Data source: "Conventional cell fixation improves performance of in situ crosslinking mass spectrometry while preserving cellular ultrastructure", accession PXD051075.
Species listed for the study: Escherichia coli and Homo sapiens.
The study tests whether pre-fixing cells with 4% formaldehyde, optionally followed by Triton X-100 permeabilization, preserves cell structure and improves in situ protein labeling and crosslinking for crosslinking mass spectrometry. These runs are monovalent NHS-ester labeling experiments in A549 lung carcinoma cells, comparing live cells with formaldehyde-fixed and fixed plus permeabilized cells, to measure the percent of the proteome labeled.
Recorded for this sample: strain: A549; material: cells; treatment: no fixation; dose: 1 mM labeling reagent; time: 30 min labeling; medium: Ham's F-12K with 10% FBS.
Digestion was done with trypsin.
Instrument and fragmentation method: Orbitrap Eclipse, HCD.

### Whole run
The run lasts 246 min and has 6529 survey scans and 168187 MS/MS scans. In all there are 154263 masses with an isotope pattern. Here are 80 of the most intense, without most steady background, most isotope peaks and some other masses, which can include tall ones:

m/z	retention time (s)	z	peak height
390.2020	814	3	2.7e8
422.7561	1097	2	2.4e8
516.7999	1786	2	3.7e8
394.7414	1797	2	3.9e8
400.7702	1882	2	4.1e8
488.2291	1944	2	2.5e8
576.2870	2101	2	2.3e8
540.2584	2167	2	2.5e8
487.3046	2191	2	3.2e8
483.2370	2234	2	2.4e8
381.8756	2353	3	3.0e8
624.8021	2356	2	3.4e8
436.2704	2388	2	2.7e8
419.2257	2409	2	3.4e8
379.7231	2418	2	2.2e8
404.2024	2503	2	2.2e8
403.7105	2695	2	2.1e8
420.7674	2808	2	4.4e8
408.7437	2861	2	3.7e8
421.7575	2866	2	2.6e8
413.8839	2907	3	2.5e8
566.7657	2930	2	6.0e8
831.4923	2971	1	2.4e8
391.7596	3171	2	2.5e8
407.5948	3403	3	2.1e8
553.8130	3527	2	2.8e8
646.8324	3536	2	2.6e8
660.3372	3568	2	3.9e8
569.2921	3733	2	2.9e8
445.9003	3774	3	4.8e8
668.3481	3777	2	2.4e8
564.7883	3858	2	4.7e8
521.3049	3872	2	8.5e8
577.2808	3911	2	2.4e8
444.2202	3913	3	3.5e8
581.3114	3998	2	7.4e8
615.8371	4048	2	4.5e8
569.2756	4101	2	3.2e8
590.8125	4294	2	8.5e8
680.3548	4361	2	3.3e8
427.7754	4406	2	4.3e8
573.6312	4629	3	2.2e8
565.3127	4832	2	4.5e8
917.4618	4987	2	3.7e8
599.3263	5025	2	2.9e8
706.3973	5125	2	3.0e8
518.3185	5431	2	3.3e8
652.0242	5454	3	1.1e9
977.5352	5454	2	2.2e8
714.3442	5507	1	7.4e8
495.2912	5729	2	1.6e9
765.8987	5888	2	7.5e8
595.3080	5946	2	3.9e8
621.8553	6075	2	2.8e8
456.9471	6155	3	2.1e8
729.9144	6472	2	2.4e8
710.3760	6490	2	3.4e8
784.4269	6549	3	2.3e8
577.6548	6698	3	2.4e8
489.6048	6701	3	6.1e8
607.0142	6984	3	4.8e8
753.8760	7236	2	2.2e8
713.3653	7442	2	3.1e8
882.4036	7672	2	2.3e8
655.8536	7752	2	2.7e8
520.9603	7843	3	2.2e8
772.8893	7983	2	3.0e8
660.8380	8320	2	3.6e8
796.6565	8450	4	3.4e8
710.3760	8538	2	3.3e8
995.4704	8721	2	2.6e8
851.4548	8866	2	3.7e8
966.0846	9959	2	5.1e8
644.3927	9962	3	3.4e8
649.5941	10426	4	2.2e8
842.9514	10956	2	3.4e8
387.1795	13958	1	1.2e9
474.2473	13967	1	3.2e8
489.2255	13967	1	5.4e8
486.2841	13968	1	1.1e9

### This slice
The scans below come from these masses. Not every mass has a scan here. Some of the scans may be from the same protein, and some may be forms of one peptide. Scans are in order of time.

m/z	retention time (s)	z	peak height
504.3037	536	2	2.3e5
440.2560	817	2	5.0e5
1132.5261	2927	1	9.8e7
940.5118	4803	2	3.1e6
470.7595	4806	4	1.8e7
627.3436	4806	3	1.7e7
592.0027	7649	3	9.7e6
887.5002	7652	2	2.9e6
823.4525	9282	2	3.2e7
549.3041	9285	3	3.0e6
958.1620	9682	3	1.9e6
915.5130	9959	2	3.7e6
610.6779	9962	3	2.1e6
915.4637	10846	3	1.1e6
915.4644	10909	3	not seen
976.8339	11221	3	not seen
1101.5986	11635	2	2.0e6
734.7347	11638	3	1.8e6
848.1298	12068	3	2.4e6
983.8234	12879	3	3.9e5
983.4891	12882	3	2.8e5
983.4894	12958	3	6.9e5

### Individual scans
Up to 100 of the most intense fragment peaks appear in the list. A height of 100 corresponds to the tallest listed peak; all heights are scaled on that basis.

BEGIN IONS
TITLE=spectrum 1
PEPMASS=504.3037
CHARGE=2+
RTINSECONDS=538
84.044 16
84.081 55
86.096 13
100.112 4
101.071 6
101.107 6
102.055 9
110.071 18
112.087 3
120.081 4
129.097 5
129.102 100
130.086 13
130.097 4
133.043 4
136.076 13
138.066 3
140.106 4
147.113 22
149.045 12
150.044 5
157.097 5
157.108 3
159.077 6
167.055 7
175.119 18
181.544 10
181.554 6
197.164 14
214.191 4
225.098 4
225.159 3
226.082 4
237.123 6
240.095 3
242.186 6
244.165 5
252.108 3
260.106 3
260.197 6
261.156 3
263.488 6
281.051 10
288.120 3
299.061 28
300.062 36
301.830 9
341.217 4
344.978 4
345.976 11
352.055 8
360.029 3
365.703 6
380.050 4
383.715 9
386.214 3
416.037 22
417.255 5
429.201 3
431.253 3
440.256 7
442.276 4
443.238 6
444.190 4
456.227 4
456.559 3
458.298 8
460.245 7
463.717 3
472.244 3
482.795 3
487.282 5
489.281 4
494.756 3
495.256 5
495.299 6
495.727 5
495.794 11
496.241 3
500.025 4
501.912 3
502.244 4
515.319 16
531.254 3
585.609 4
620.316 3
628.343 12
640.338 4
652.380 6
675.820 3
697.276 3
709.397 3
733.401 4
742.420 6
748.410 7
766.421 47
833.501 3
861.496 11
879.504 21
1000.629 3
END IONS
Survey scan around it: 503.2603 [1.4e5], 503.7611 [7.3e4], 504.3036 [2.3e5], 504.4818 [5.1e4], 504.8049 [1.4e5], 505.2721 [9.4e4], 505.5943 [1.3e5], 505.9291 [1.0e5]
Candidate: KIGGHGPTLK
Probability correct: 0.99
Peak annotations: imm K-NH3 at 84.081; imm L/I at 86.096; a1 at 101.107; imm H at 110.071; y1-H2O at 129.102; y1-NH3 at 130.086; y1 at 147.113; a2 at 214.191; b2-NH3 at 225.159; b2 at 242.186; internal GGH at 252.108; y2 at 260.197; b8-H2O^2 at 365.703; y8^2 at 383.715; b9^2 at 431.253; y9^2 at 440.256; y4 at 458.298; prec-H2O^2 at 495.299; prec-NH3^2 at 495.794; y5 at 515.319; y6 at 652.380; y7 at 709.397; b8 at 748.410; y8 at 766.421; a9 at 833.501; b9 at 861.496; y9 at 879.504

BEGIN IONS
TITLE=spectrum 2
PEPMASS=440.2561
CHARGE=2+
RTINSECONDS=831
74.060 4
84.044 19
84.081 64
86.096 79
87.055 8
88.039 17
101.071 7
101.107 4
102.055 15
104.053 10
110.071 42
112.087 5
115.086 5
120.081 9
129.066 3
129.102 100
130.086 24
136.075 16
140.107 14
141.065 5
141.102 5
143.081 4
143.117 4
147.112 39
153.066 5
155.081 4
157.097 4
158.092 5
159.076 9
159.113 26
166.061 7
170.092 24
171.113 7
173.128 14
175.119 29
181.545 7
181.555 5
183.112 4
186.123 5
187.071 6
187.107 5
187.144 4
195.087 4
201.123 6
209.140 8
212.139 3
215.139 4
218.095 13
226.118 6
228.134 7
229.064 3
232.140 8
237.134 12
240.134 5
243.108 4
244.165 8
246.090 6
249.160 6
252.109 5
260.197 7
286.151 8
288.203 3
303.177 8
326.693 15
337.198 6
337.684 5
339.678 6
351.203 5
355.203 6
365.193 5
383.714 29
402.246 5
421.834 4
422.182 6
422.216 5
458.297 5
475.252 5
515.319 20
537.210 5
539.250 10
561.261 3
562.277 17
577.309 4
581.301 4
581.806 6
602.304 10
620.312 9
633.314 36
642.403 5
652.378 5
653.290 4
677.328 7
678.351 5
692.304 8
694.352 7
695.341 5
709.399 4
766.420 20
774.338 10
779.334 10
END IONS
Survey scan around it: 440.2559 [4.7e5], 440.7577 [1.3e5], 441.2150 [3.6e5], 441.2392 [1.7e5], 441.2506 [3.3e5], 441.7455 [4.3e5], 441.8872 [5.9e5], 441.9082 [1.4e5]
Against scan 1, the neutral mass is about 128.10 Da lighter. Recurring here: that scan's y1, y2, y4, y5, y6, y7, y8 and y8^2. Shifted by that mass: that scan's b8 to 620.312 (b7 here).
Candidate: IGGHGPTLK
Probability correct: 0.99
Peak annotations: imm T at 74.060; imm K-NH3 at 84.081; imm L/I at 86.096; imm K at 101.107; imm H at 110.071; y1-H2O at 129.102; y1-NH3 at 130.086; a2 at 143.117; y1 at 147.112; b2 at 171.113; b3 at 228.134; y5-H2O^2 at 249.160; internal GGH at 252.109; y2 at 260.197; y6^2 at 326.693; a4 at 337.198; y7^2 at 355.203; b4 at 365.193; y8^2 at 383.714; b5 at 422.216; y4 at 458.297; y5 at 515.319; b7-H2O at 602.304; b7 at 620.312; y6 at 652.378; y7 at 709.399; y8 at 766.420

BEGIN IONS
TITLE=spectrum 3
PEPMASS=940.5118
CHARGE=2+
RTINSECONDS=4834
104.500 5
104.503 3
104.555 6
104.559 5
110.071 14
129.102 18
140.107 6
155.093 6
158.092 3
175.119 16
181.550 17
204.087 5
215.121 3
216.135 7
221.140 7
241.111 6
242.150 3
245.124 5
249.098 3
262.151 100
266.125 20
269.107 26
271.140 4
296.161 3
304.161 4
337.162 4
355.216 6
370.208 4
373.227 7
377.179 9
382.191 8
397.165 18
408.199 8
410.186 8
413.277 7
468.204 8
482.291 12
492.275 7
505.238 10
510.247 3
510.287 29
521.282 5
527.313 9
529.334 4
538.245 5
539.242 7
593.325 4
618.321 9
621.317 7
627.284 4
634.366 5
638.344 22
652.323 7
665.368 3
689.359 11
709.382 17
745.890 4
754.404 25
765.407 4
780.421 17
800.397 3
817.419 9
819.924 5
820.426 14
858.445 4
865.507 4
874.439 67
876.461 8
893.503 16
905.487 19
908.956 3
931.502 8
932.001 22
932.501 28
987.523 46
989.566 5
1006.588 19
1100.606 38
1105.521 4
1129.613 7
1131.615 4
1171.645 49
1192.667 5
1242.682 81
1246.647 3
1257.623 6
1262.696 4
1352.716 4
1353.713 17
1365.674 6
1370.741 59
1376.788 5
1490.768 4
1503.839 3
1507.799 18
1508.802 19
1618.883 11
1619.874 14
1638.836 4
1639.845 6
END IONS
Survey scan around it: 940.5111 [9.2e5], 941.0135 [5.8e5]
Candidate: KLMHQAALLGQALQDSR
Probability correct: 0.99
Peak annotations: imm H at 110.071; y1-NH3 at 158.092; y1 at 175.119; internal MH-CO at 241.111; internal LQ at 242.150; y2-NH3 at 245.124; y2 at 262.151; internal HQ at 266.125; internal MH at 269.107; internal QAA at 271.140; internal HQA at 337.162; b3-H2O at 355.216; internal LGQA at 370.208; b3 at 373.227; y3 at 377.179; internal LMH at 382.191; internal MHQ at 397.165; internal HQAA at 408.199; internal MHQA at 468.204; a4 at 482.291; b4-H2O at 492.275; y4 at 505.238; internal LMHQ at 510.247; b4 at 510.287; y5 at 618.321; b5-NH3 at 621.317; b5 at 638.344; y6 at 689.359; b6 at 709.382; y14-NH3^2 at 745.890; y14^2 at 754.404; b7 at 780.421; y7-NH3 at 800.397; y7 at 817.419; y15^2 at 819.924; a8 at 865.507; y8 at 874.439; y16^2 at 876.461; b8 at 893.503; prec-H2O^2 at 931.502; prec-NH3^2 at 932.001; prec-NH3^2 13C at 932.501; y9 at 987.523; b9-NH3 at 989.566; b9 at 1006.588; y10 at 1100.606; y11 at 1171.645; y12 at 1242.682; b12 at 1262.696; y13-NH3 at 1353.713; y13 at 1370.741; y14-NH3 at 1490.768; b14 at 1503.839; y14 at 1507.799; y14 13C at 1508.802; b15 at 1618.883; b15 13C at 1619.874; y15 at 1638.836; y15 13C at 1639.845

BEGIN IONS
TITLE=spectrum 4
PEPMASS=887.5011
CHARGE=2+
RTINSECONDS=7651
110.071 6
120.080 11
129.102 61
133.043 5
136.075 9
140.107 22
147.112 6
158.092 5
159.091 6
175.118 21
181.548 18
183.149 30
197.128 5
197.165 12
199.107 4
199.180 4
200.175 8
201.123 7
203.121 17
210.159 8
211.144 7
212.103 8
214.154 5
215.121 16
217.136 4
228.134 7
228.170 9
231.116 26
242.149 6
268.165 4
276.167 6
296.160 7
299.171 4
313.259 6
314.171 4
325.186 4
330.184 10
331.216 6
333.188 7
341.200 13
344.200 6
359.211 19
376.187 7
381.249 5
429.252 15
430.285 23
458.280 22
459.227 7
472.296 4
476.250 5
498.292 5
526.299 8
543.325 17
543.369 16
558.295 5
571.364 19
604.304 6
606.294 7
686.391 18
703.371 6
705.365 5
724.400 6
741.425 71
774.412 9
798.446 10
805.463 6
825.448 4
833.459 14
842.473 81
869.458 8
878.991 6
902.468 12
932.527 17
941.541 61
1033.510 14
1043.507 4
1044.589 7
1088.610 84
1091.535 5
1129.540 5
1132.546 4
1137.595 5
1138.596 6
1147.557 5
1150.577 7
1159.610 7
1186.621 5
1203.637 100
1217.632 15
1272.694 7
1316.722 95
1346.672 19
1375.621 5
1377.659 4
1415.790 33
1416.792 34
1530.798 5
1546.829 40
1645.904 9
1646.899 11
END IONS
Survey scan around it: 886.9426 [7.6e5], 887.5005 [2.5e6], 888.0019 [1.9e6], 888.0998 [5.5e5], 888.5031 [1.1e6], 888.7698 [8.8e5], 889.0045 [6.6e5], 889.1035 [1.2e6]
Candidate: KVMVLDFVTPTPLGTR
Probability correct: 0.99
Peak annotations: imm F at 120.080; y1-NH3 at 158.092; y1 at 175.118; internal TP at 199.107; a2 at 200.175; internal VT at 201.123; internal VM-CO at 203.121; b2-H2O at 210.159; b2-NH3 at 211.144; b2 at 228.170; internal VM at 231.116; internal PLG at 268.165; y2 at 276.167; internal PTP at 296.160; internal VMV at 330.184; a3 at 331.216; y3 at 333.188; b3-H2O at 341.200; internal MVL at 344.200; b3 at 359.211; internal LDF at 376.187; a4 at 430.285; b4 at 458.280; internal MVLD at 459.227; y5-NH3 at 526.299; y5 at 543.325; a5 at 543.369; b5 at 571.364; b6 at 686.391; y7-NH3 at 724.400; y7 at 741.425; a7 at 805.463; y8-NH3 at 825.448; b7 at 833.459; y8 at 842.473; prec-NH3^2 at 878.991; b8 at 932.527; y9 at 941.541; y10 at 1088.610; y11-NH3 at 1186.621; y11 at 1203.637; y12 at 1316.722; y13 at 1415.790; y13 13C at 1416.792; y14 at 1546.829; y15 at 1645.904; y15 13C at 1646.899

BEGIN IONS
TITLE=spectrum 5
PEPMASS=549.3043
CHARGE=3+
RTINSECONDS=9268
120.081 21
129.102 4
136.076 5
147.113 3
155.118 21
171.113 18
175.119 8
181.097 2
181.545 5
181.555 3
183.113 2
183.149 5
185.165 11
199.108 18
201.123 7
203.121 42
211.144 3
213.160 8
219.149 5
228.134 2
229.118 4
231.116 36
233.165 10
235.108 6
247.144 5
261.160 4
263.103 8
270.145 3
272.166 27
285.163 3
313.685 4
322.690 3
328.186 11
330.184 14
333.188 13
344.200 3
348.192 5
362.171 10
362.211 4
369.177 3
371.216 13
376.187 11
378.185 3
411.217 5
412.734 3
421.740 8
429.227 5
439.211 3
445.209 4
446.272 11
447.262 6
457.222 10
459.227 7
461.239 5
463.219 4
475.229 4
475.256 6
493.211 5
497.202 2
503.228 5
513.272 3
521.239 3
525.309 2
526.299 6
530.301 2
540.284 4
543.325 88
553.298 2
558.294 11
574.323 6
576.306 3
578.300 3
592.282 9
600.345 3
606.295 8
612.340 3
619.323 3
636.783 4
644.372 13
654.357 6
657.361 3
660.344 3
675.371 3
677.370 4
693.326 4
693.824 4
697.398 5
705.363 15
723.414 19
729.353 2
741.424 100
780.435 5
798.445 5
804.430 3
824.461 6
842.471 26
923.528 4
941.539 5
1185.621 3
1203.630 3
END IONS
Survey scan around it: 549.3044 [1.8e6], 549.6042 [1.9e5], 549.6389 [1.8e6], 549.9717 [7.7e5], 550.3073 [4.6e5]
Compared with scan 4, this peptide measures about 128.10 Da lighter. Shared peaks include scan 4's y1, y3, y5, y7, y8, y9 and y11. Moved by the same mass: that scan's b3 to 231.116 (b2 here), b4 to 330.184 (b3 here), b6 to 558.294 (b5 here), b7 to 705.363 (b6 here), b8 to 804.430 (b7 here).
Candidate: VMVLDFVTPTPLGTR
Probability correct: 0.99
Peak annotations: imm F at 120.081; internal LG at 171.113; y1 at 175.119; internal TP-H2O at 181.097; internal VT-H2O at 183.113; internal PL-CO at 183.149; internal VL-CO at 185.165; internal TP at 199.108; internal VT at 201.123; a2 at 203.121; internal PL at 211.144; internal VL at 213.160; internal FV-CO at 219.149; internal LD at 229.118; b2 at 231.116; internal DF-CO at 235.108; internal FV at 247.144; internal DF at 263.103; y5^2 at 272.166; y6-H2O^2 at 313.685; y6^2 at 322.690; internal VLD at 328.186; b3 at 330.184; y3 at 333.188; internal MVL at 344.200; internal FVT at 348.192; internal DFV at 362.171; y7-H2O^2 at 362.211; y7^2 at 371.216; internal LDF at 376.187; y8-H2O^2 at 412.734; y8^2 at 421.740; y4 at 446.272; internal MVLD at 459.227; internal DFVT at 463.219; internal VLDF at 475.256; y5-H2O at 525.309; y5-NH3 at 526.299; a5 at 530.301; b5-H2O at 540.284; y5 at 543.325; b5 at 558.294; y6 at 644.372; a6 at 677.370; b6 at 705.363; y7-H2O at 723.414; y7 at 741.424; b7 at 804.430; y8-H2O at 824.461; y8 at 842.471; y9-H2O at 923.528; y9 at 941.539; y11-H2O at 1185.621; y11 at 1203.630

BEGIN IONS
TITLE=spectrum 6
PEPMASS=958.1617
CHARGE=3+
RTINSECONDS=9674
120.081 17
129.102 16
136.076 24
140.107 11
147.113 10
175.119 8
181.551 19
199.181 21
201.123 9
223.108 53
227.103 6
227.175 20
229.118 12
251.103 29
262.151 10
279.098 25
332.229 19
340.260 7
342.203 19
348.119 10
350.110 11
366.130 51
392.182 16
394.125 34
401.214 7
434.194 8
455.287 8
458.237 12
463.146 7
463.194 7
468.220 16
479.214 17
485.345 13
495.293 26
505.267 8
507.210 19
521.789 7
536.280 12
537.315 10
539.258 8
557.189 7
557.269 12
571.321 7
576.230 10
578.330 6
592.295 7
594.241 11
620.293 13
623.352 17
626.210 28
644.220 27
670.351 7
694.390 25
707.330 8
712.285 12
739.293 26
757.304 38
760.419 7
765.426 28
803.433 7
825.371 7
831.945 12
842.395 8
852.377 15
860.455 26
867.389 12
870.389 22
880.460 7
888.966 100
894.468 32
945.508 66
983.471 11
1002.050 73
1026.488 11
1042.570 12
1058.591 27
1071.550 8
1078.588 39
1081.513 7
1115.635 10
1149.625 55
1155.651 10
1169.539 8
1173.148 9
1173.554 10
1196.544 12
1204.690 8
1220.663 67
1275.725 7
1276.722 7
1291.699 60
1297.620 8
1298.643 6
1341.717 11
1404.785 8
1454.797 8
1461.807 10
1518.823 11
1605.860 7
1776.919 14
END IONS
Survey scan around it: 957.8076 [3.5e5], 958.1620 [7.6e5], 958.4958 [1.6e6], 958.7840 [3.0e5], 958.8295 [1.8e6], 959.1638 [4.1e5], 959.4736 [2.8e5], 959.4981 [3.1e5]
Candidate: SYDYDLIIIGGGSGGLAAAK[+56.0262]EAAQYGKK
Probability correct: 0.90
Peak annotations: y1-H2O at 129.102; imm Y at 136.076; y1 at 147.113; internal LI-CO at 199.181; internal DL-CO at 201.123; a2 at 223.108; internal LI at 227.175; internal DL at 229.118; b2 at 251.103; internal YD at 279.098; y3 at 332.229; internal LII at 340.260; internal DLI at 342.203; b3-H2O at 348.119; b3 at 366.130; internal YDL at 392.182; internal DYD at 394.125; internal DLII at 455.287; y4 at 495.293; internal YDLI at 505.267; internal DYDL at 507.210; internal YDYD at 557.189; y5 at 623.352; b5-H2O at 626.210; b5 at 644.220; y6 at 694.390; b6-H2O at 739.293; b6 at 757.304; y7 at 765.426; y16^2 at 803.433; y17^2 at 831.945; a7 at 842.395; b7-H2O at 852.377; y18^2 at 860.455; b7 at 870.389; y19-NH3^2 at 880.460; y19^2 at 888.966; y8 at 894.468; y20^2 at 945.508; b8 at 983.471; y21^2 at 1002.050; y22^2 at 1058.591; y9 at 1078.588; y10 at 1149.625; y11 at 1220.663; y12 at 1291.699; y13 at 1404.785; y14 at 1461.807; y15 at 1518.823; y16 at 1605.860; y19 at 1776.919

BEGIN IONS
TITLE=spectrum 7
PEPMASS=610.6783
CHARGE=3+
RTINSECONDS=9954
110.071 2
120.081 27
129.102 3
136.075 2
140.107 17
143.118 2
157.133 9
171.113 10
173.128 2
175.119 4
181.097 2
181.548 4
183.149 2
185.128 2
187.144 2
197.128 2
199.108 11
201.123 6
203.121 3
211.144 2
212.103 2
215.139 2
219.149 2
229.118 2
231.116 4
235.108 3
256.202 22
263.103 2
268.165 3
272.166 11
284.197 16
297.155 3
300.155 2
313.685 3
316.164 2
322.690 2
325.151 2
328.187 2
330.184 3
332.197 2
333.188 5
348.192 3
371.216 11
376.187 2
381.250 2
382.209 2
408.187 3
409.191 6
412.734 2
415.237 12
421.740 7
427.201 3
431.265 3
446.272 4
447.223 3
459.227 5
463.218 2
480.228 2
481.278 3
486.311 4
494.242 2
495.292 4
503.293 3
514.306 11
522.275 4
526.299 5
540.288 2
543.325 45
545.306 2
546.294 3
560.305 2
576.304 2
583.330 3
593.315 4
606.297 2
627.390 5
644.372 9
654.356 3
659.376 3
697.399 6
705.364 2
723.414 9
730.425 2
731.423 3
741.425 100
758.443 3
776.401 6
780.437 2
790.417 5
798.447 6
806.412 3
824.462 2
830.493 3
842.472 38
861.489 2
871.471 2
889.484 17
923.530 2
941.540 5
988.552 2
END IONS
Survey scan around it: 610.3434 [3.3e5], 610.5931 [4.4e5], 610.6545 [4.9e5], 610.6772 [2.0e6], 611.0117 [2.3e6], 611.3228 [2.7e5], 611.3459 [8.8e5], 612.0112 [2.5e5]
Relative to scan 4, the neutral mass is about 56.03 Da heavier. Shared peaks include that scan's y1, y3, y5, y7, y8 and y9. Moved by the same mass: scan 4's b2 to 284.197, b3 to 415.237, b4 to 514.306, b5 to 627.390, b7 to 889.484.
Candidate: K[+56.0262]VMVLDFVTPTPLGTR
Probability correct: 0.90
Peak annotations: imm F at 120.081; internal LG-CO at 143.118; a1 at 157.133; internal LG at 171.113; internal VT-CO at 173.128; y1 at 175.119; internal TP-H2O at 181.097; internal PL-CO at 183.149; internal TP at 199.108; internal VT at 201.123; internal VM-CO at 203.121; internal PL at 211.144; internal LD at 229.118; internal VM at 231.116; internal DF-CO at 235.108; a2 at 256.202; internal DF at 263.103; internal PLG at 268.165; y5^2 at 272.166; b2 at 284.197; internal TPT at 300.155; y6-H2O^2 at 313.685; y3-NH3 at 316.164; y6^2 at 322.690; internal VLD at 328.187; internal VMV at 330.184; y3 at 333.188; internal FVT at 348.192; y7^2 at 371.216; internal LDF at 376.187; y8-H2O^2 at 412.734; b3 at 415.237; y8^2 at 421.740; y4 at 446.272; internal MVLD at 459.227; internal DFVT at 463.218; a4 at 486.311; b4 at 514.306; y5-NH3 at 526.299; y5 at 543.325; b9^2 at 545.306; y11-H2O^2 at 593.315; b5 at 627.390; y6 at 644.372; y7-H2O at 723.414; y7 at 741.425; y8-H2O at 824.462; y8 at 842.472; a7 at 861.489; b7-H2O at 871.471; b7 at 889.484; y9-H2O at 923.530; y9 at 941.540; b8 at 988.552

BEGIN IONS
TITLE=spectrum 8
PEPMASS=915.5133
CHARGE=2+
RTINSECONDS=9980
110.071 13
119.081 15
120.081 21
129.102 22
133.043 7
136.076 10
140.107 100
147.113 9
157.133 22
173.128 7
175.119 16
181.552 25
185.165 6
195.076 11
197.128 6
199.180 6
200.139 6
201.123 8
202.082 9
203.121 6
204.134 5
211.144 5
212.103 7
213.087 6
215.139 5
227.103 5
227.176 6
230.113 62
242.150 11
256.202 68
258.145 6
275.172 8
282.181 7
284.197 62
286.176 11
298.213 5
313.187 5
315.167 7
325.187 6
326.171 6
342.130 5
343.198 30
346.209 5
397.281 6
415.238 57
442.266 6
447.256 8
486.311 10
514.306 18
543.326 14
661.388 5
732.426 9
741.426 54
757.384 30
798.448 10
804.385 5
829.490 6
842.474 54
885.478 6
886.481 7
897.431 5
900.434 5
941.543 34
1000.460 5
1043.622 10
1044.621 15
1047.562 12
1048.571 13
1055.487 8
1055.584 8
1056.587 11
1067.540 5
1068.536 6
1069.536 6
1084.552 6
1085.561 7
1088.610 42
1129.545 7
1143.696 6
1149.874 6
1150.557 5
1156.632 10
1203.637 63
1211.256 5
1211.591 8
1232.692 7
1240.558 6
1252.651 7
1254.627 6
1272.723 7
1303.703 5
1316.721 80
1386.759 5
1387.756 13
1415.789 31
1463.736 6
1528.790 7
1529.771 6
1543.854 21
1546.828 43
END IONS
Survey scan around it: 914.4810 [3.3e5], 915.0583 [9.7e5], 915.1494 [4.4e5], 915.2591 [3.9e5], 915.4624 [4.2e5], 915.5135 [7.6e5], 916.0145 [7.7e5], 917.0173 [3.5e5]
Same neutral mass as scan 7, at another charge and at about the same time. Recurring here: that scan's b2, b3, b4, y1, y5, y7, y8 and y9.
Candidate: K[+56.0262]VMVLDFVTPTPLGTR
Probability correct: 0.90
Peak annotations: imm F at 120.081; a1 at 157.133; internal VT-CO at 173.128; y1 at 175.119; internal VT at 201.123; internal PL at 211.144; a2 at 256.202; b2 at 284.197; b3 at 415.238; a4 at 486.311; b4 at 514.306; y5 at 543.326; y7 at 741.426; y8 at 842.474; y9 at 941.543; y10 at 1088.610; y11 at 1203.637; y12 at 1316.721; y13 at 1415.789; y14 at 1546.828

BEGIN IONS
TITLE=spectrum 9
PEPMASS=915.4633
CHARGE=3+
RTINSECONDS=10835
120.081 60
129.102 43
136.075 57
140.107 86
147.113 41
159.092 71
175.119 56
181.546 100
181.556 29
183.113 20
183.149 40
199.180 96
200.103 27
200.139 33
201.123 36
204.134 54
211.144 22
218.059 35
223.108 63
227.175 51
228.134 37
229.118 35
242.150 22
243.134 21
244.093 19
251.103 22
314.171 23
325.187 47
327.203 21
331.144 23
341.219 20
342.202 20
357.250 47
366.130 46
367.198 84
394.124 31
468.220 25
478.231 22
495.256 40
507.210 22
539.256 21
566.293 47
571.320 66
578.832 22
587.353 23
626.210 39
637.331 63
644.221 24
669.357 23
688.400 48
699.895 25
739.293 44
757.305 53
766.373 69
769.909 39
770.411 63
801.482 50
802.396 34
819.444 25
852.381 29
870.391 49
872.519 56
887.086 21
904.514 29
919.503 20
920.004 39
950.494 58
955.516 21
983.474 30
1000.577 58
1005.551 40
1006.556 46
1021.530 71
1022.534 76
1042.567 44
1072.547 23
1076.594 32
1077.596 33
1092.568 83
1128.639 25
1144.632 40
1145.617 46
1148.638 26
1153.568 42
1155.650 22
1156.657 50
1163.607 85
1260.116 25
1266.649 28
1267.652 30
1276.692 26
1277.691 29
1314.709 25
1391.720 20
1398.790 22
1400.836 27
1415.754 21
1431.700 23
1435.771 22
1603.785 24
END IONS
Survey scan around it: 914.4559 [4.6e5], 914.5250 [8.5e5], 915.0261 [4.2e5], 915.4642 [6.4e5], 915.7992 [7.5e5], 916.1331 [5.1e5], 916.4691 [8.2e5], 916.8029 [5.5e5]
Relative to scan 6, this peptide measures about 128.10 Da lighter. Shared peaks include scan 6's b2, b3, b5, b6, b7, b8 and y1. Shifted by that mass: scan 6's y3 to 204.134 (y2 here), y4 to 367.198 (y3 here), y5 to 495.256 (y4 here), y6 to 566.293 (y5 here), y7 to 637.331 (y6 here).
Candidate: SYDYDLIIIGGGSGGLAAAK[+56.0262]EAAQYGK
Probability correct: 0.90
Peak annotations: y1-H2O at 129.102; imm Y at 136.075; y1 at 147.113; y2 at 204.134; a2 at 223.108; internal IGG at 228.134; internal GLA at 242.150; b2 at 251.103; internal AAK[+56.0262] at 327.203; internal IIGG at 341.219; internal DLI at 342.202; b3 at 366.130; y3 at 367.198; internal DYD at 394.124; y4-NH3 at 478.231; y4 at 495.256; internal DYDL at 507.210; y5 at 566.293; b5-H2O at 626.210; y6 at 637.331; b5 at 644.221; b6-H2O at 739.293; b6 at 757.305; y7 at 766.373; b7-H2O at 852.381; b7 at 870.391; y8 at 950.494; b8 at 983.474; y9 at 1021.530; y9 13C at 1022.534; y22-NH3^2 at 1042.567; y10 at 1092.568; b10 at 1153.568; y11 at 1163.607; y12 at 1276.692; y12 13C at 1277.691

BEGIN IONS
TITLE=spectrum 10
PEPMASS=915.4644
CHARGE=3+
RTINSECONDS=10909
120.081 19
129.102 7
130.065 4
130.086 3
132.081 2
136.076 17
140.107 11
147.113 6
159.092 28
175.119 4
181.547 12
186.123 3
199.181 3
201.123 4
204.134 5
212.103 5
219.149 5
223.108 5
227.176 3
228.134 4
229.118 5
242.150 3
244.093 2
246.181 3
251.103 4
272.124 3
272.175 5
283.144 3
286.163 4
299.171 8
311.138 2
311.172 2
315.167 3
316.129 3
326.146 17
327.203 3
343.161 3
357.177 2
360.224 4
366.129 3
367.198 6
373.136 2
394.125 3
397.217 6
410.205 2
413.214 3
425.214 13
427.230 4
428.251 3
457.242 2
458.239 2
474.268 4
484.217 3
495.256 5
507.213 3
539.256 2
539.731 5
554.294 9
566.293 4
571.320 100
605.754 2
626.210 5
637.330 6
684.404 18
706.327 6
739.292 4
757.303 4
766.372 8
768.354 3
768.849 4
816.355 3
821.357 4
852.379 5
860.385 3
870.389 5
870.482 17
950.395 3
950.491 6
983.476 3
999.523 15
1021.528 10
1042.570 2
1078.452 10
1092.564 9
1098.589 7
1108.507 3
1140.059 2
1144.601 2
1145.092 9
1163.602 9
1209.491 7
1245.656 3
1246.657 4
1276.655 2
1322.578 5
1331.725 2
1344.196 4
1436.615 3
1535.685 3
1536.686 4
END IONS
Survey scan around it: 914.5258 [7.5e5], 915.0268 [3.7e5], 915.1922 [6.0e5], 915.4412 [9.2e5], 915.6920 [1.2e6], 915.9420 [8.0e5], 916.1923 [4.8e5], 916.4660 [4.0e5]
The same precursor as scan 9. The peaks in common include scan 9's y4, y5, y6, y7, y8, y9, y10 and y11.
Candidate: SYDYDLIIIGGGSGGLAAAK[+56.0262]EAAQYGK
Probability correct: 0.90
Peak annotations: y1-H2O at 129.102; y1-NH3 at 130.086; imm Y at 136.076; y1 at 147.113; y2-H2O at 186.123; y2 at 204.134; a2 at 223.108; internal IGG at 228.134; internal GLA at 242.150; b2 at 251.103; internal EAA at 272.124; internal GGLA at 299.171; internal SGGL at 315.167; internal AAK[+56.0262] at 327.203; b3 at 366.129; y3 at 367.198; internal DYD at 394.125; y4 at 495.256; y5 at 566.293; b5-H2O at 626.210; y6 at 637.330; b6-H2O at 739.292; b6 at 757.303; y7 at 766.372; b7-H2O at 852.379; b7 at 870.389; y8 at 950.491; b8 at 983.476; y9 at 1021.528; y22-NH3^2 at 1042.570; y10 at 1092.564; y11 at 1163.602

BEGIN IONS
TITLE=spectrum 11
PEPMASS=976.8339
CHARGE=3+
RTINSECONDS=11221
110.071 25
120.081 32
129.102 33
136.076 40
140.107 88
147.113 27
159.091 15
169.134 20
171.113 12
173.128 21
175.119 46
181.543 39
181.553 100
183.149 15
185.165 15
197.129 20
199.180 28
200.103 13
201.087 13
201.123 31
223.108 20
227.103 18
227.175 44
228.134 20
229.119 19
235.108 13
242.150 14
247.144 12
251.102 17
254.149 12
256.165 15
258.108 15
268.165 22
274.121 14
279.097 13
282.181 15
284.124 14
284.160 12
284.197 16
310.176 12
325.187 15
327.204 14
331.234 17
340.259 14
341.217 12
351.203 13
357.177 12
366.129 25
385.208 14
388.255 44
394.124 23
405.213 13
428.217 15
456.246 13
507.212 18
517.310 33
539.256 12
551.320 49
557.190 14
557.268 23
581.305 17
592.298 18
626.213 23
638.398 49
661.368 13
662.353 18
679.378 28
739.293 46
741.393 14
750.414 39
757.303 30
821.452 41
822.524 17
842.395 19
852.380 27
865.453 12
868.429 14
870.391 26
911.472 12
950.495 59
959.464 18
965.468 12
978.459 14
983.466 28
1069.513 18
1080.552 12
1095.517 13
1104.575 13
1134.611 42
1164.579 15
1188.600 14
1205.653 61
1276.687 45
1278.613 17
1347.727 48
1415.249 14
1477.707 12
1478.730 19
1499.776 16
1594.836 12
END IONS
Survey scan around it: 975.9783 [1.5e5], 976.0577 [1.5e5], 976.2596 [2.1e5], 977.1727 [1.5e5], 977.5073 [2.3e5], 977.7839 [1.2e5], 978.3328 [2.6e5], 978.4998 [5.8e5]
Against scan 6, the neutral mass is about 56.02 Da heavier. Recurring here: that scan's b2, b3, b6, b7, b8 and y1. Moved by the same mass: scan 6's y3 to 388.255, y4 to 551.320, y5 to 679.378, y6 to 750.414, y7 to 821.452.
Candidate: SYDYDLIIIGGGSGGLAAAK[+56.0262]EAAQYGK[+56.0262]K
Probability correct: 0.90
Peak annotations: y1-H2O at 129.102; imm Y at 136.076; y1 at 147.113; a2 at 223.108; internal IGG at 228.134; internal GLA at 242.150; b2 at 251.102; internal LAA at 256.165; internal IIG at 284.197; internal AAK[+56.0262] at 327.204; y2 at 331.234; internal LII at 340.259; internal IIGG at 341.217; b3 at 366.129; internal AK[+56.0262]E at 385.208; y3 at 388.255; internal DYD at 394.124; internal YGK[+56.0262] at 405.213; internal AAK[+56.0262]E at 456.246; internal DYDL at 507.212; y4 at 551.320; internal YDYD at 557.190; b5-H2O at 626.213; y5-NH3 at 662.353; y5 at 679.378; b6-H2O at 739.293; y6 at 750.414; b6 at 757.303; y7 at 821.452; a7 at 842.395; b7-H2O at 852.380; b7 at 870.391; y8 at 950.495; b8-H2O at 965.468; b8 at 983.466; y9 at 1134.611; y10 at 1205.653; y11 at 1276.687; y12 at 1347.727

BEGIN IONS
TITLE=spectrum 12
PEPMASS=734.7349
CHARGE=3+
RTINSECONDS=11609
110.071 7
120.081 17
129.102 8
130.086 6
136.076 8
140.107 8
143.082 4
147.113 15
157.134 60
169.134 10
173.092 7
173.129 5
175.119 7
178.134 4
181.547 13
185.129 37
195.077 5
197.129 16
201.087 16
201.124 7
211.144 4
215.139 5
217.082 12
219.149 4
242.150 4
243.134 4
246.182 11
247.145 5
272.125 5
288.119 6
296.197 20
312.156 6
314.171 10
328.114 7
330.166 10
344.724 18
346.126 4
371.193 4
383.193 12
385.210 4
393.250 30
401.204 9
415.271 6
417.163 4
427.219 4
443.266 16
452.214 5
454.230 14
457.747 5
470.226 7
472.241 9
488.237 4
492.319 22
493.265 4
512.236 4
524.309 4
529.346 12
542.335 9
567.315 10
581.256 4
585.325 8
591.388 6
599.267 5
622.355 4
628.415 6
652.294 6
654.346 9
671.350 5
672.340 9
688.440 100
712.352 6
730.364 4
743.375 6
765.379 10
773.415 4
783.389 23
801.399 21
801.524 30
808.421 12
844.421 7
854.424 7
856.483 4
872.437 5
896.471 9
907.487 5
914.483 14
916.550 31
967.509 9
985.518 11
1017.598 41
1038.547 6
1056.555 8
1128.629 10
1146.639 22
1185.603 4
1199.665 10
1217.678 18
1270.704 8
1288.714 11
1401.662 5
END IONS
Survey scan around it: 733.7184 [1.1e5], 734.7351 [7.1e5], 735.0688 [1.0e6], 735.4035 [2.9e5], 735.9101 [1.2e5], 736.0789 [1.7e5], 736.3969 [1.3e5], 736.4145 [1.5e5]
Candidate: ALEGTLSELAAETDLPVVFVK
Probability correct: 0.99
Peak annotations: imm F at 120.081; y1-H2O at 129.102; y1-NH3 at 130.086; internal AA at 143.082; y1 at 147.113; a2 at 157.134; internal AE-CO at 173.092; internal LS-CO at 173.129; b2 at 185.129; y3^2 at 197.129; internal AE at 201.087; internal LS at 201.124; internal LP at 211.144; internal TL at 215.139; internal SE at 217.082; internal VF-CO at 219.149; internal LE at 243.134; y2 at 246.182; internal VF at 247.145; internal AAE at 272.125; internal EGT at 288.119; y5^2 at 296.197; internal LSE-H2O at 312.156; b3 at 314.171; internal ETD-H2O at 328.114; internal LSE at 330.166; y6^2 at 344.724; internal ETD at 346.126; b4 at 371.193; internal ELAA at 385.210; y3 at 393.250; internal LEGT at 401.204; internal AETD at 417.163; internal TDLP at 427.219; internal PVVF at 443.266; b5-H2O at 454.230; b5 at 472.241; y4 at 492.319; internal PVVFV at 542.335; b6-H2O at 567.315; b6 at 585.325; y5 at 591.388; b7-H2O at 654.346; y6 at 688.440; b8-H2O at 783.389; b8 at 801.399; y7 at 801.524; b9-H2O at 896.471; b9 at 914.483; y8 at 916.550; b10-H2O at 967.509; b10 at 985.518; y9 at 1017.598; b11-H2O at 1038.547; b11 at 1056.555; y10-H2O at 1128.629; y10 at 1146.639; b12 at 1185.603; y11-H2O at 1199.665; y11 at 1217.678; y12-H2O at 1270.704; y12 at 1288.714

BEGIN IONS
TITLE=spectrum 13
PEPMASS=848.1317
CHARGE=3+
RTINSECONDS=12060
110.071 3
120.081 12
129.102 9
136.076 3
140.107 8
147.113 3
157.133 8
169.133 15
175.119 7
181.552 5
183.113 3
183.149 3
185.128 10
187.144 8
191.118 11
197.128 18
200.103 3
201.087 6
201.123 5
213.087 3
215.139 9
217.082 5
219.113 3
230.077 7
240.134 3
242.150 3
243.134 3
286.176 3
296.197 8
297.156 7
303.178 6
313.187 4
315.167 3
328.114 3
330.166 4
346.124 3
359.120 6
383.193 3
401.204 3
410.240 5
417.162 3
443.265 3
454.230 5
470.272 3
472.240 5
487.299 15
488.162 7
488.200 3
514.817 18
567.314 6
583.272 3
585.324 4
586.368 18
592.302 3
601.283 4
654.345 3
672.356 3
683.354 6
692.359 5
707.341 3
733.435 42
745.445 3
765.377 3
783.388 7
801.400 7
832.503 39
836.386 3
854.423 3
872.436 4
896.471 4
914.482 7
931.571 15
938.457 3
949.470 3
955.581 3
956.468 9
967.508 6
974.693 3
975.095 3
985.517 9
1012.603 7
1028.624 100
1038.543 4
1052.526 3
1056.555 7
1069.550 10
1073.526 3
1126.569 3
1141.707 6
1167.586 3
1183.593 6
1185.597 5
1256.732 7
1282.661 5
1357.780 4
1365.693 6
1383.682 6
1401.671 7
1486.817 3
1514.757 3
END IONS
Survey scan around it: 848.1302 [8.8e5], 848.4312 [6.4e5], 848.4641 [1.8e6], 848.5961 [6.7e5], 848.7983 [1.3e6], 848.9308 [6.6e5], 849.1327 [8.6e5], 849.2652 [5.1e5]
Against scan 12, this peptide measures about 340.19 Da heavier. The peaks in common include that scan's b2, b5, b6, b8, b9, b10, b11 and b12. Moved by the same mass: scan 12's y1 to 487.299 (y3 here), y2 to 586.368 (y4 here), y3 to 733.435 (y5 here), y4 to 832.503 (y6 here), y5 to 931.571 (y7 here).
Candidate: ALEGTLSELAAETDLPVVFVK[+56.0262]QR
Probability correct: 0.90
Peak annotations: imm F at 120.081; a2 at 157.133; internal PV-CO at 169.133; y1 at 175.119; internal LS-H2O at 183.113; b2 at 185.128; internal TL-CO at 187.144; internal PV at 197.128; internal AE at 201.087; internal LS at 201.123; internal TL at 215.139; internal SE at 217.082; internal LE at 243.134; a3 at 286.176; internal PVV at 296.197; y2 at 303.178; internal K[+56.0262]Q at 313.187; internal ETD-H2O at 328.114; internal LSE at 330.166; internal ETD at 346.124; internal LEGT at 401.204; internal AETD at 417.162; internal PVVF at 443.265; b5-H2O at 454.230; y3-NH3 at 470.272; b5 at 472.240; y3 at 487.299; y8^2 at 514.817; b6-H2O at 567.314; b6 at 585.324; y4 at 586.368; b7-H2O at 654.345; b7 at 672.356; y5 at 733.435; b8-H2O at 783.388; b8 at 801.400; y6 at 832.503; b9-H2O at 896.471; b9 at 914.482; y7 at 931.571; b10-H2O at 967.508; b10 at 985.517; y8 at 1028.624; b11-H2O at 1038.543; b11 at 1056.555; y9 at 1141.707; b12-H2O at 1167.586; b12 at 1185.597; y10 at 1256.732; y11 at 1357.780; b14 at 1401.671; y12 at 1486.817; b15 at 1514.757

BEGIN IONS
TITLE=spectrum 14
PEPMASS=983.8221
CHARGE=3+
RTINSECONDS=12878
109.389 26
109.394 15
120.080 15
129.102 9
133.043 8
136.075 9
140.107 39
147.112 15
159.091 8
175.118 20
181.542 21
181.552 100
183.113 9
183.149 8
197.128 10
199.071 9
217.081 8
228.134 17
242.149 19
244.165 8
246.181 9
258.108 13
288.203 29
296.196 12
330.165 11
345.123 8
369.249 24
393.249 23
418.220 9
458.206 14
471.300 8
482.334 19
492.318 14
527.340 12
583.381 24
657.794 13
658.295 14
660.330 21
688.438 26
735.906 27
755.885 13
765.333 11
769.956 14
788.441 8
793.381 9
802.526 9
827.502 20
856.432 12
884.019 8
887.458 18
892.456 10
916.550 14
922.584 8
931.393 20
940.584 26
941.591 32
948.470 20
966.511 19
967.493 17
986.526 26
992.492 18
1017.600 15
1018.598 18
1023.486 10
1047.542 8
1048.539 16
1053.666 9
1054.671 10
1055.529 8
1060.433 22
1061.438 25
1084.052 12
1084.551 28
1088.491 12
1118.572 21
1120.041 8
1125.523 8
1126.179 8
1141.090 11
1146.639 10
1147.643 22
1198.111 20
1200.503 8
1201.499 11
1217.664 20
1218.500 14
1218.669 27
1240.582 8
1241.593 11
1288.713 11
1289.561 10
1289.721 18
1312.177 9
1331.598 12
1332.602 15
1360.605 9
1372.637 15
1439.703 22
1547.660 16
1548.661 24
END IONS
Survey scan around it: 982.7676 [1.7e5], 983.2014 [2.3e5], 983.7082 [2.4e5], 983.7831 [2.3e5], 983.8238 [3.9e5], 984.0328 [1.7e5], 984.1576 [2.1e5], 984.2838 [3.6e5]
Relative to scan 12, this peptide measures about 747.26 Da heavier. Shared peaks include that scan's y3^2, y4, y5^2, y6, y8, y9, y10 and y12. Moved by the same mass: scan 12's b3 to 1061.438 (b9 here), b8 to 1548.661 (b14 here).
Candidate: [+43.0058]-SC[+57.0215]EDGRALEGTLSELAAETDLPVVFVK
Probability correct: 0.60
Close rivals: something unlisted (0.40)
Peak annotations: imm F at 120.080; y1-H2O at 129.102; imm C(cam) at 133.043; y1 at 147.112; y3^2 at 197.128; y2 at 246.181; y5^2 at 296.196; y3 at 393.249; y4 at 492.318; b12-H2O^2 at 657.794; b12-H2O^2 13C at 658.295; y6 at 688.438; y8 at 916.550; y9 at 1017.600; y9 13C at 1018.598; b9 at 1061.438; y10 at 1146.639; b11-H2O at 1201.499; y12 at 1288.713; b14 at 1548.661

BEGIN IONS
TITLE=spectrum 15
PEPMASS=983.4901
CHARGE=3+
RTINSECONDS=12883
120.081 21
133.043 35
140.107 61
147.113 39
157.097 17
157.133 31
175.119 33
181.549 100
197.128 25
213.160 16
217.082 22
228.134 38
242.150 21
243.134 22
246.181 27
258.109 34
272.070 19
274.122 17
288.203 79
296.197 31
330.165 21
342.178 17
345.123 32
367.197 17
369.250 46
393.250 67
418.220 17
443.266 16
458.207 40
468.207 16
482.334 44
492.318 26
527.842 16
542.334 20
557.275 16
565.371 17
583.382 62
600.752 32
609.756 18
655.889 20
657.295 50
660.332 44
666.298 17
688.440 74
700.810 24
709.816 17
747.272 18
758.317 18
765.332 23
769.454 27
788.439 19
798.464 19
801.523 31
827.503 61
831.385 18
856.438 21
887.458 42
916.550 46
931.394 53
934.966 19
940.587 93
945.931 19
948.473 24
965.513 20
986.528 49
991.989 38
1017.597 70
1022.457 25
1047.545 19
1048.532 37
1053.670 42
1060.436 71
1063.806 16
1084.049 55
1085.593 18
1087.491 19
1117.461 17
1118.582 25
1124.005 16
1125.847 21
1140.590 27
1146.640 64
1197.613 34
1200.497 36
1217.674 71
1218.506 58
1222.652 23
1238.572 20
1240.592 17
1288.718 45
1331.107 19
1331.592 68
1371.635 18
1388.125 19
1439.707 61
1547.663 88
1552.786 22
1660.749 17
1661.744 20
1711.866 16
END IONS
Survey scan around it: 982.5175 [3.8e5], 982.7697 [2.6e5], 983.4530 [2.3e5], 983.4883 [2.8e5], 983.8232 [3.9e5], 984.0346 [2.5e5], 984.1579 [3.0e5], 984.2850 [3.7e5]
Relative to scan 12, this peptide measures about 746.27 Da heavier. The peaks in common include that scan's y5^2, y6, y7, y8, y9, y10, y11 and y12. Moved by the same mass: scan 12's b2 to 931.394 (b8 here), b3 to 1060.436 (b9 here), b4 to 1117.461 (b10 here), b5 to 1218.506 (b11 here), b6 to 1331.592 (b12 here).
Candidate: [+42.0106]-SC[+57.0215]EDGRALEGTLSELAAETDLPVVFVK
Probability correct: 0.99
Peak annotations: imm F at 120.081; imm C(cam) at 133.043; y1 at 147.113; y3^2 at 197.128; y2 at 246.181; b2-H2O at 272.070; y5^2 at 296.197; internal LSE at 330.165; y3 at 393.250; internal PVVF at 443.266; y4 at 492.318; internal PVVFV at 542.334; b11-H2O^2 at 600.752; b11^2 at 609.756; b12-H2O^2 at 657.295; b12^2 at 666.298; y6 at 688.440; b13-H2O^2 at 700.810; b13^2 at 709.816; b6 at 747.272; b14-H2O^2 at 765.332; y7 at 801.523; y8 at 916.550; b8 at 931.394; y9 at 1017.597; b9 at 1060.436; b10 at 1117.461; y10 at 1146.640; b11-H2O at 1200.497; y11 at 1217.674; b11 at 1218.506; y12 at 1288.718; b12 at 1331.592; b14 at 1547.663; b15 at 1660.749; b15 13C at 1661.744
Probable co-eluting peptide: SPC[+57.0215]IVLADADLDNAVEFAHHGVFYHQGQC[+57.0215]C[+57.0215]IAASR (4+, m/z 982.95): y1 at 175.119; b3 at 345.123; b4 at 458.207; b5 at 557.275; y9 at 1022.457

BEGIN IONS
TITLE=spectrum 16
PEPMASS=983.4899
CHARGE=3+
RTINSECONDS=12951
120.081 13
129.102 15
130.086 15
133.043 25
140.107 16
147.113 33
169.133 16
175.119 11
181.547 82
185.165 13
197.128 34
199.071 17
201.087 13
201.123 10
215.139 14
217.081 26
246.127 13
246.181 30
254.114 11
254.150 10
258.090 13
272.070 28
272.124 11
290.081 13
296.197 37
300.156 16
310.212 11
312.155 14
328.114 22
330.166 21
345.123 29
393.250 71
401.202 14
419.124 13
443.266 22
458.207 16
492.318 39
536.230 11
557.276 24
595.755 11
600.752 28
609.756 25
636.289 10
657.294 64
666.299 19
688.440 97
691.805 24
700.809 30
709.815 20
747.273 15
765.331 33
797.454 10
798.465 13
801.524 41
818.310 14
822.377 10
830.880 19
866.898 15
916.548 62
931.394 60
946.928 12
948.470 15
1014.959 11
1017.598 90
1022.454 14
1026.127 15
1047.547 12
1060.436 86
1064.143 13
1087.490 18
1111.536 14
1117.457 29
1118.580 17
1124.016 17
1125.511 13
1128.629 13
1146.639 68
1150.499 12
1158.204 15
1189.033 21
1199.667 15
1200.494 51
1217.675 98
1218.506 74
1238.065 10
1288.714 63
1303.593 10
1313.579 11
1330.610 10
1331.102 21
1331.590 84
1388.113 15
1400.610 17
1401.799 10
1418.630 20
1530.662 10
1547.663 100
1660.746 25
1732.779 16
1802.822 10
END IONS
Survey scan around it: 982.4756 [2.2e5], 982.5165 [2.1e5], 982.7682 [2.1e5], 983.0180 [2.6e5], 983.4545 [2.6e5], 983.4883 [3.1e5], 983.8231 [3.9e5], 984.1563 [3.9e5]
The same precursor as scan 15. Shared peaks include that scan's y5^2, y6, y7, y8, y9, y10, y11 and y12.
Candidate: [+42.0106]-SC[+57.0215]EDGRALEGTLSELAAETDLPVVFVK
Probability correct: 0.99
Peak annotations: imm F at 120.081; y1-H2O at 129.102; y1-NH3 at 130.086; imm C(cam) at 133.043; y1 at 147.113; y3^2 at 197.128; internal SE-H2O at 199.071; internal AE at 201.087; internal LS at 201.123; internal TL at 215.139; internal SE at 217.081; y2 at 246.181; internal AAE-H2O at 254.114; b2-H2O at 272.070; internal AAE at 272.124; b2 at 290.081; y5^2 at 296.197; internal LEG at 300.156; internal LPV at 310.212; internal LSE-H2O at 312.155; internal LSE at 330.166; y3 at 393.250; internal LEGT at 401.202; b3 at 419.124; internal PVVF at 443.266; y4 at 492.318; b11-H2O^2 at 600.752; b11^2 at 609.756; b12-H2O^2 at 657.294; b12^2 at 666.299; y6 at 688.440; b13-H2O^2 at 700.809; b13^2 at 709.815; b6 at 747.273; b14-H2O^2 at 765.331; y7 at 801.524; b7 at 818.310; b15^2 at 830.880; y8 at 916.548; b8 at 931.394; y9 at 1017.598; b9 at 1060.436; b10 at 1117.457; y10-H2O at 1128.629; y10 at 1146.639; y11-H2O at 1199.667; b11-H2O at 1200.494; y11 at 1217.675; b11 at 1218.506; y12 at 1288.714; a12 at 1303.593; b12-H2O at 1313.579; b12 at 1331.590; b13-H2O at 1400.610; y13 at 1401.799; b13 at 1418.630; b14 at 1547.663; b15 at 1660.746; b17 at 1802.822
Probable co-eluting peptide: SPC[+57.0215]IVLADADLDNAVEFAHHGVFYHQGQC[+57.0215]C[+57.0215]IAASR (4+, m/z 982.95): y1 at 175.119; b3 at 345.123; b4 at 458.207; b5 at 557.276; y9 at 1022.454

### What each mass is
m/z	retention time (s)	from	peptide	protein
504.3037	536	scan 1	KIGGHGPTLK	TXNRD1
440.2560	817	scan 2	IGGHGPTLK	TXNRD1
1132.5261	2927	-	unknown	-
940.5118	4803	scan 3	KLMHQAALLGQALQDSR	TXNRD1
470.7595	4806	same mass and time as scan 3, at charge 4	KLMHQAALLGQALQDSR	TXNRD1
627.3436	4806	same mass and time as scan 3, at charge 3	KLMHQAALLGQALQDSR	TXNRD1
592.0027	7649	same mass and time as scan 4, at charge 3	KVMVLDFVTPTPLGTR	TXNRD1
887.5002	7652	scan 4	KVMVLDFVTPTPLGTR	TXNRD1
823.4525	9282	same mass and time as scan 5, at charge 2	VMVLDFVTPTPLGTR	TXNRD1
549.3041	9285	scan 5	VMVLDFVTPTPLGTR	TXNRD1
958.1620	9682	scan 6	SYDYDLIIIGGGSGGLAAAK[+56.0262]EAAQYGKK	TXNRD1
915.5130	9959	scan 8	K[+56.0262]VMVLDFVTPTPLGTR	TXNRD1
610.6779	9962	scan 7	K[+56.0262]VMVLDFVTPTPLGTR	TXNRD1
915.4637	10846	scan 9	SYDYDLIIIGGGSGGLAAAK[+56.0262]EAAQYGK	TXNRD1
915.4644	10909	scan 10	SYDYDLIIIGGGSGGLAAAK[+56.0262]EAAQYGK	TXNRD1
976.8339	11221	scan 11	SYDYDLIIIGGGSGGLAAAK[+56.0262]EAAQYGK[+56.0262]K	TXNRD1
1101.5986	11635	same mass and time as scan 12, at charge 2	ALEGTLSELAAETDLPVVFVK	TXNRD1
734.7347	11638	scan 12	ALEGTLSELAAETDLPVVFVK	TXNRD1
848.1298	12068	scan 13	ALEGTLSELAAETDLPVVFVK[+56.0262]QR	TXNRD1
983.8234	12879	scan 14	[+43.0058]-SC[+57.0215]EDGRALEGTLSELAAETDLPVVFVK (uncertain)	a variant or close relative of TXNRD1, if the peptide is right
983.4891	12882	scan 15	[+42.0106]-SC[+57.0215]EDGRALEGTLSELAAETDLPVVFVK	a variant or close relative of TXNRD1
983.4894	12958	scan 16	[+42.0106]-SC[+57.0215]EDGRALEGTLSELAAETDLPVVFVK	a variant or close relative of TXNRD1

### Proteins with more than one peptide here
- Scans 1, 2, 3, 4, 5, 6, 7, 8, 9, 10, 11, 12, 13, 15 and 16: 10 peptides of Thioredoxin reductase 1, cytoplasmic (TXNRD1, Q16881) or of its close relatives. Scan 14 may belong here too.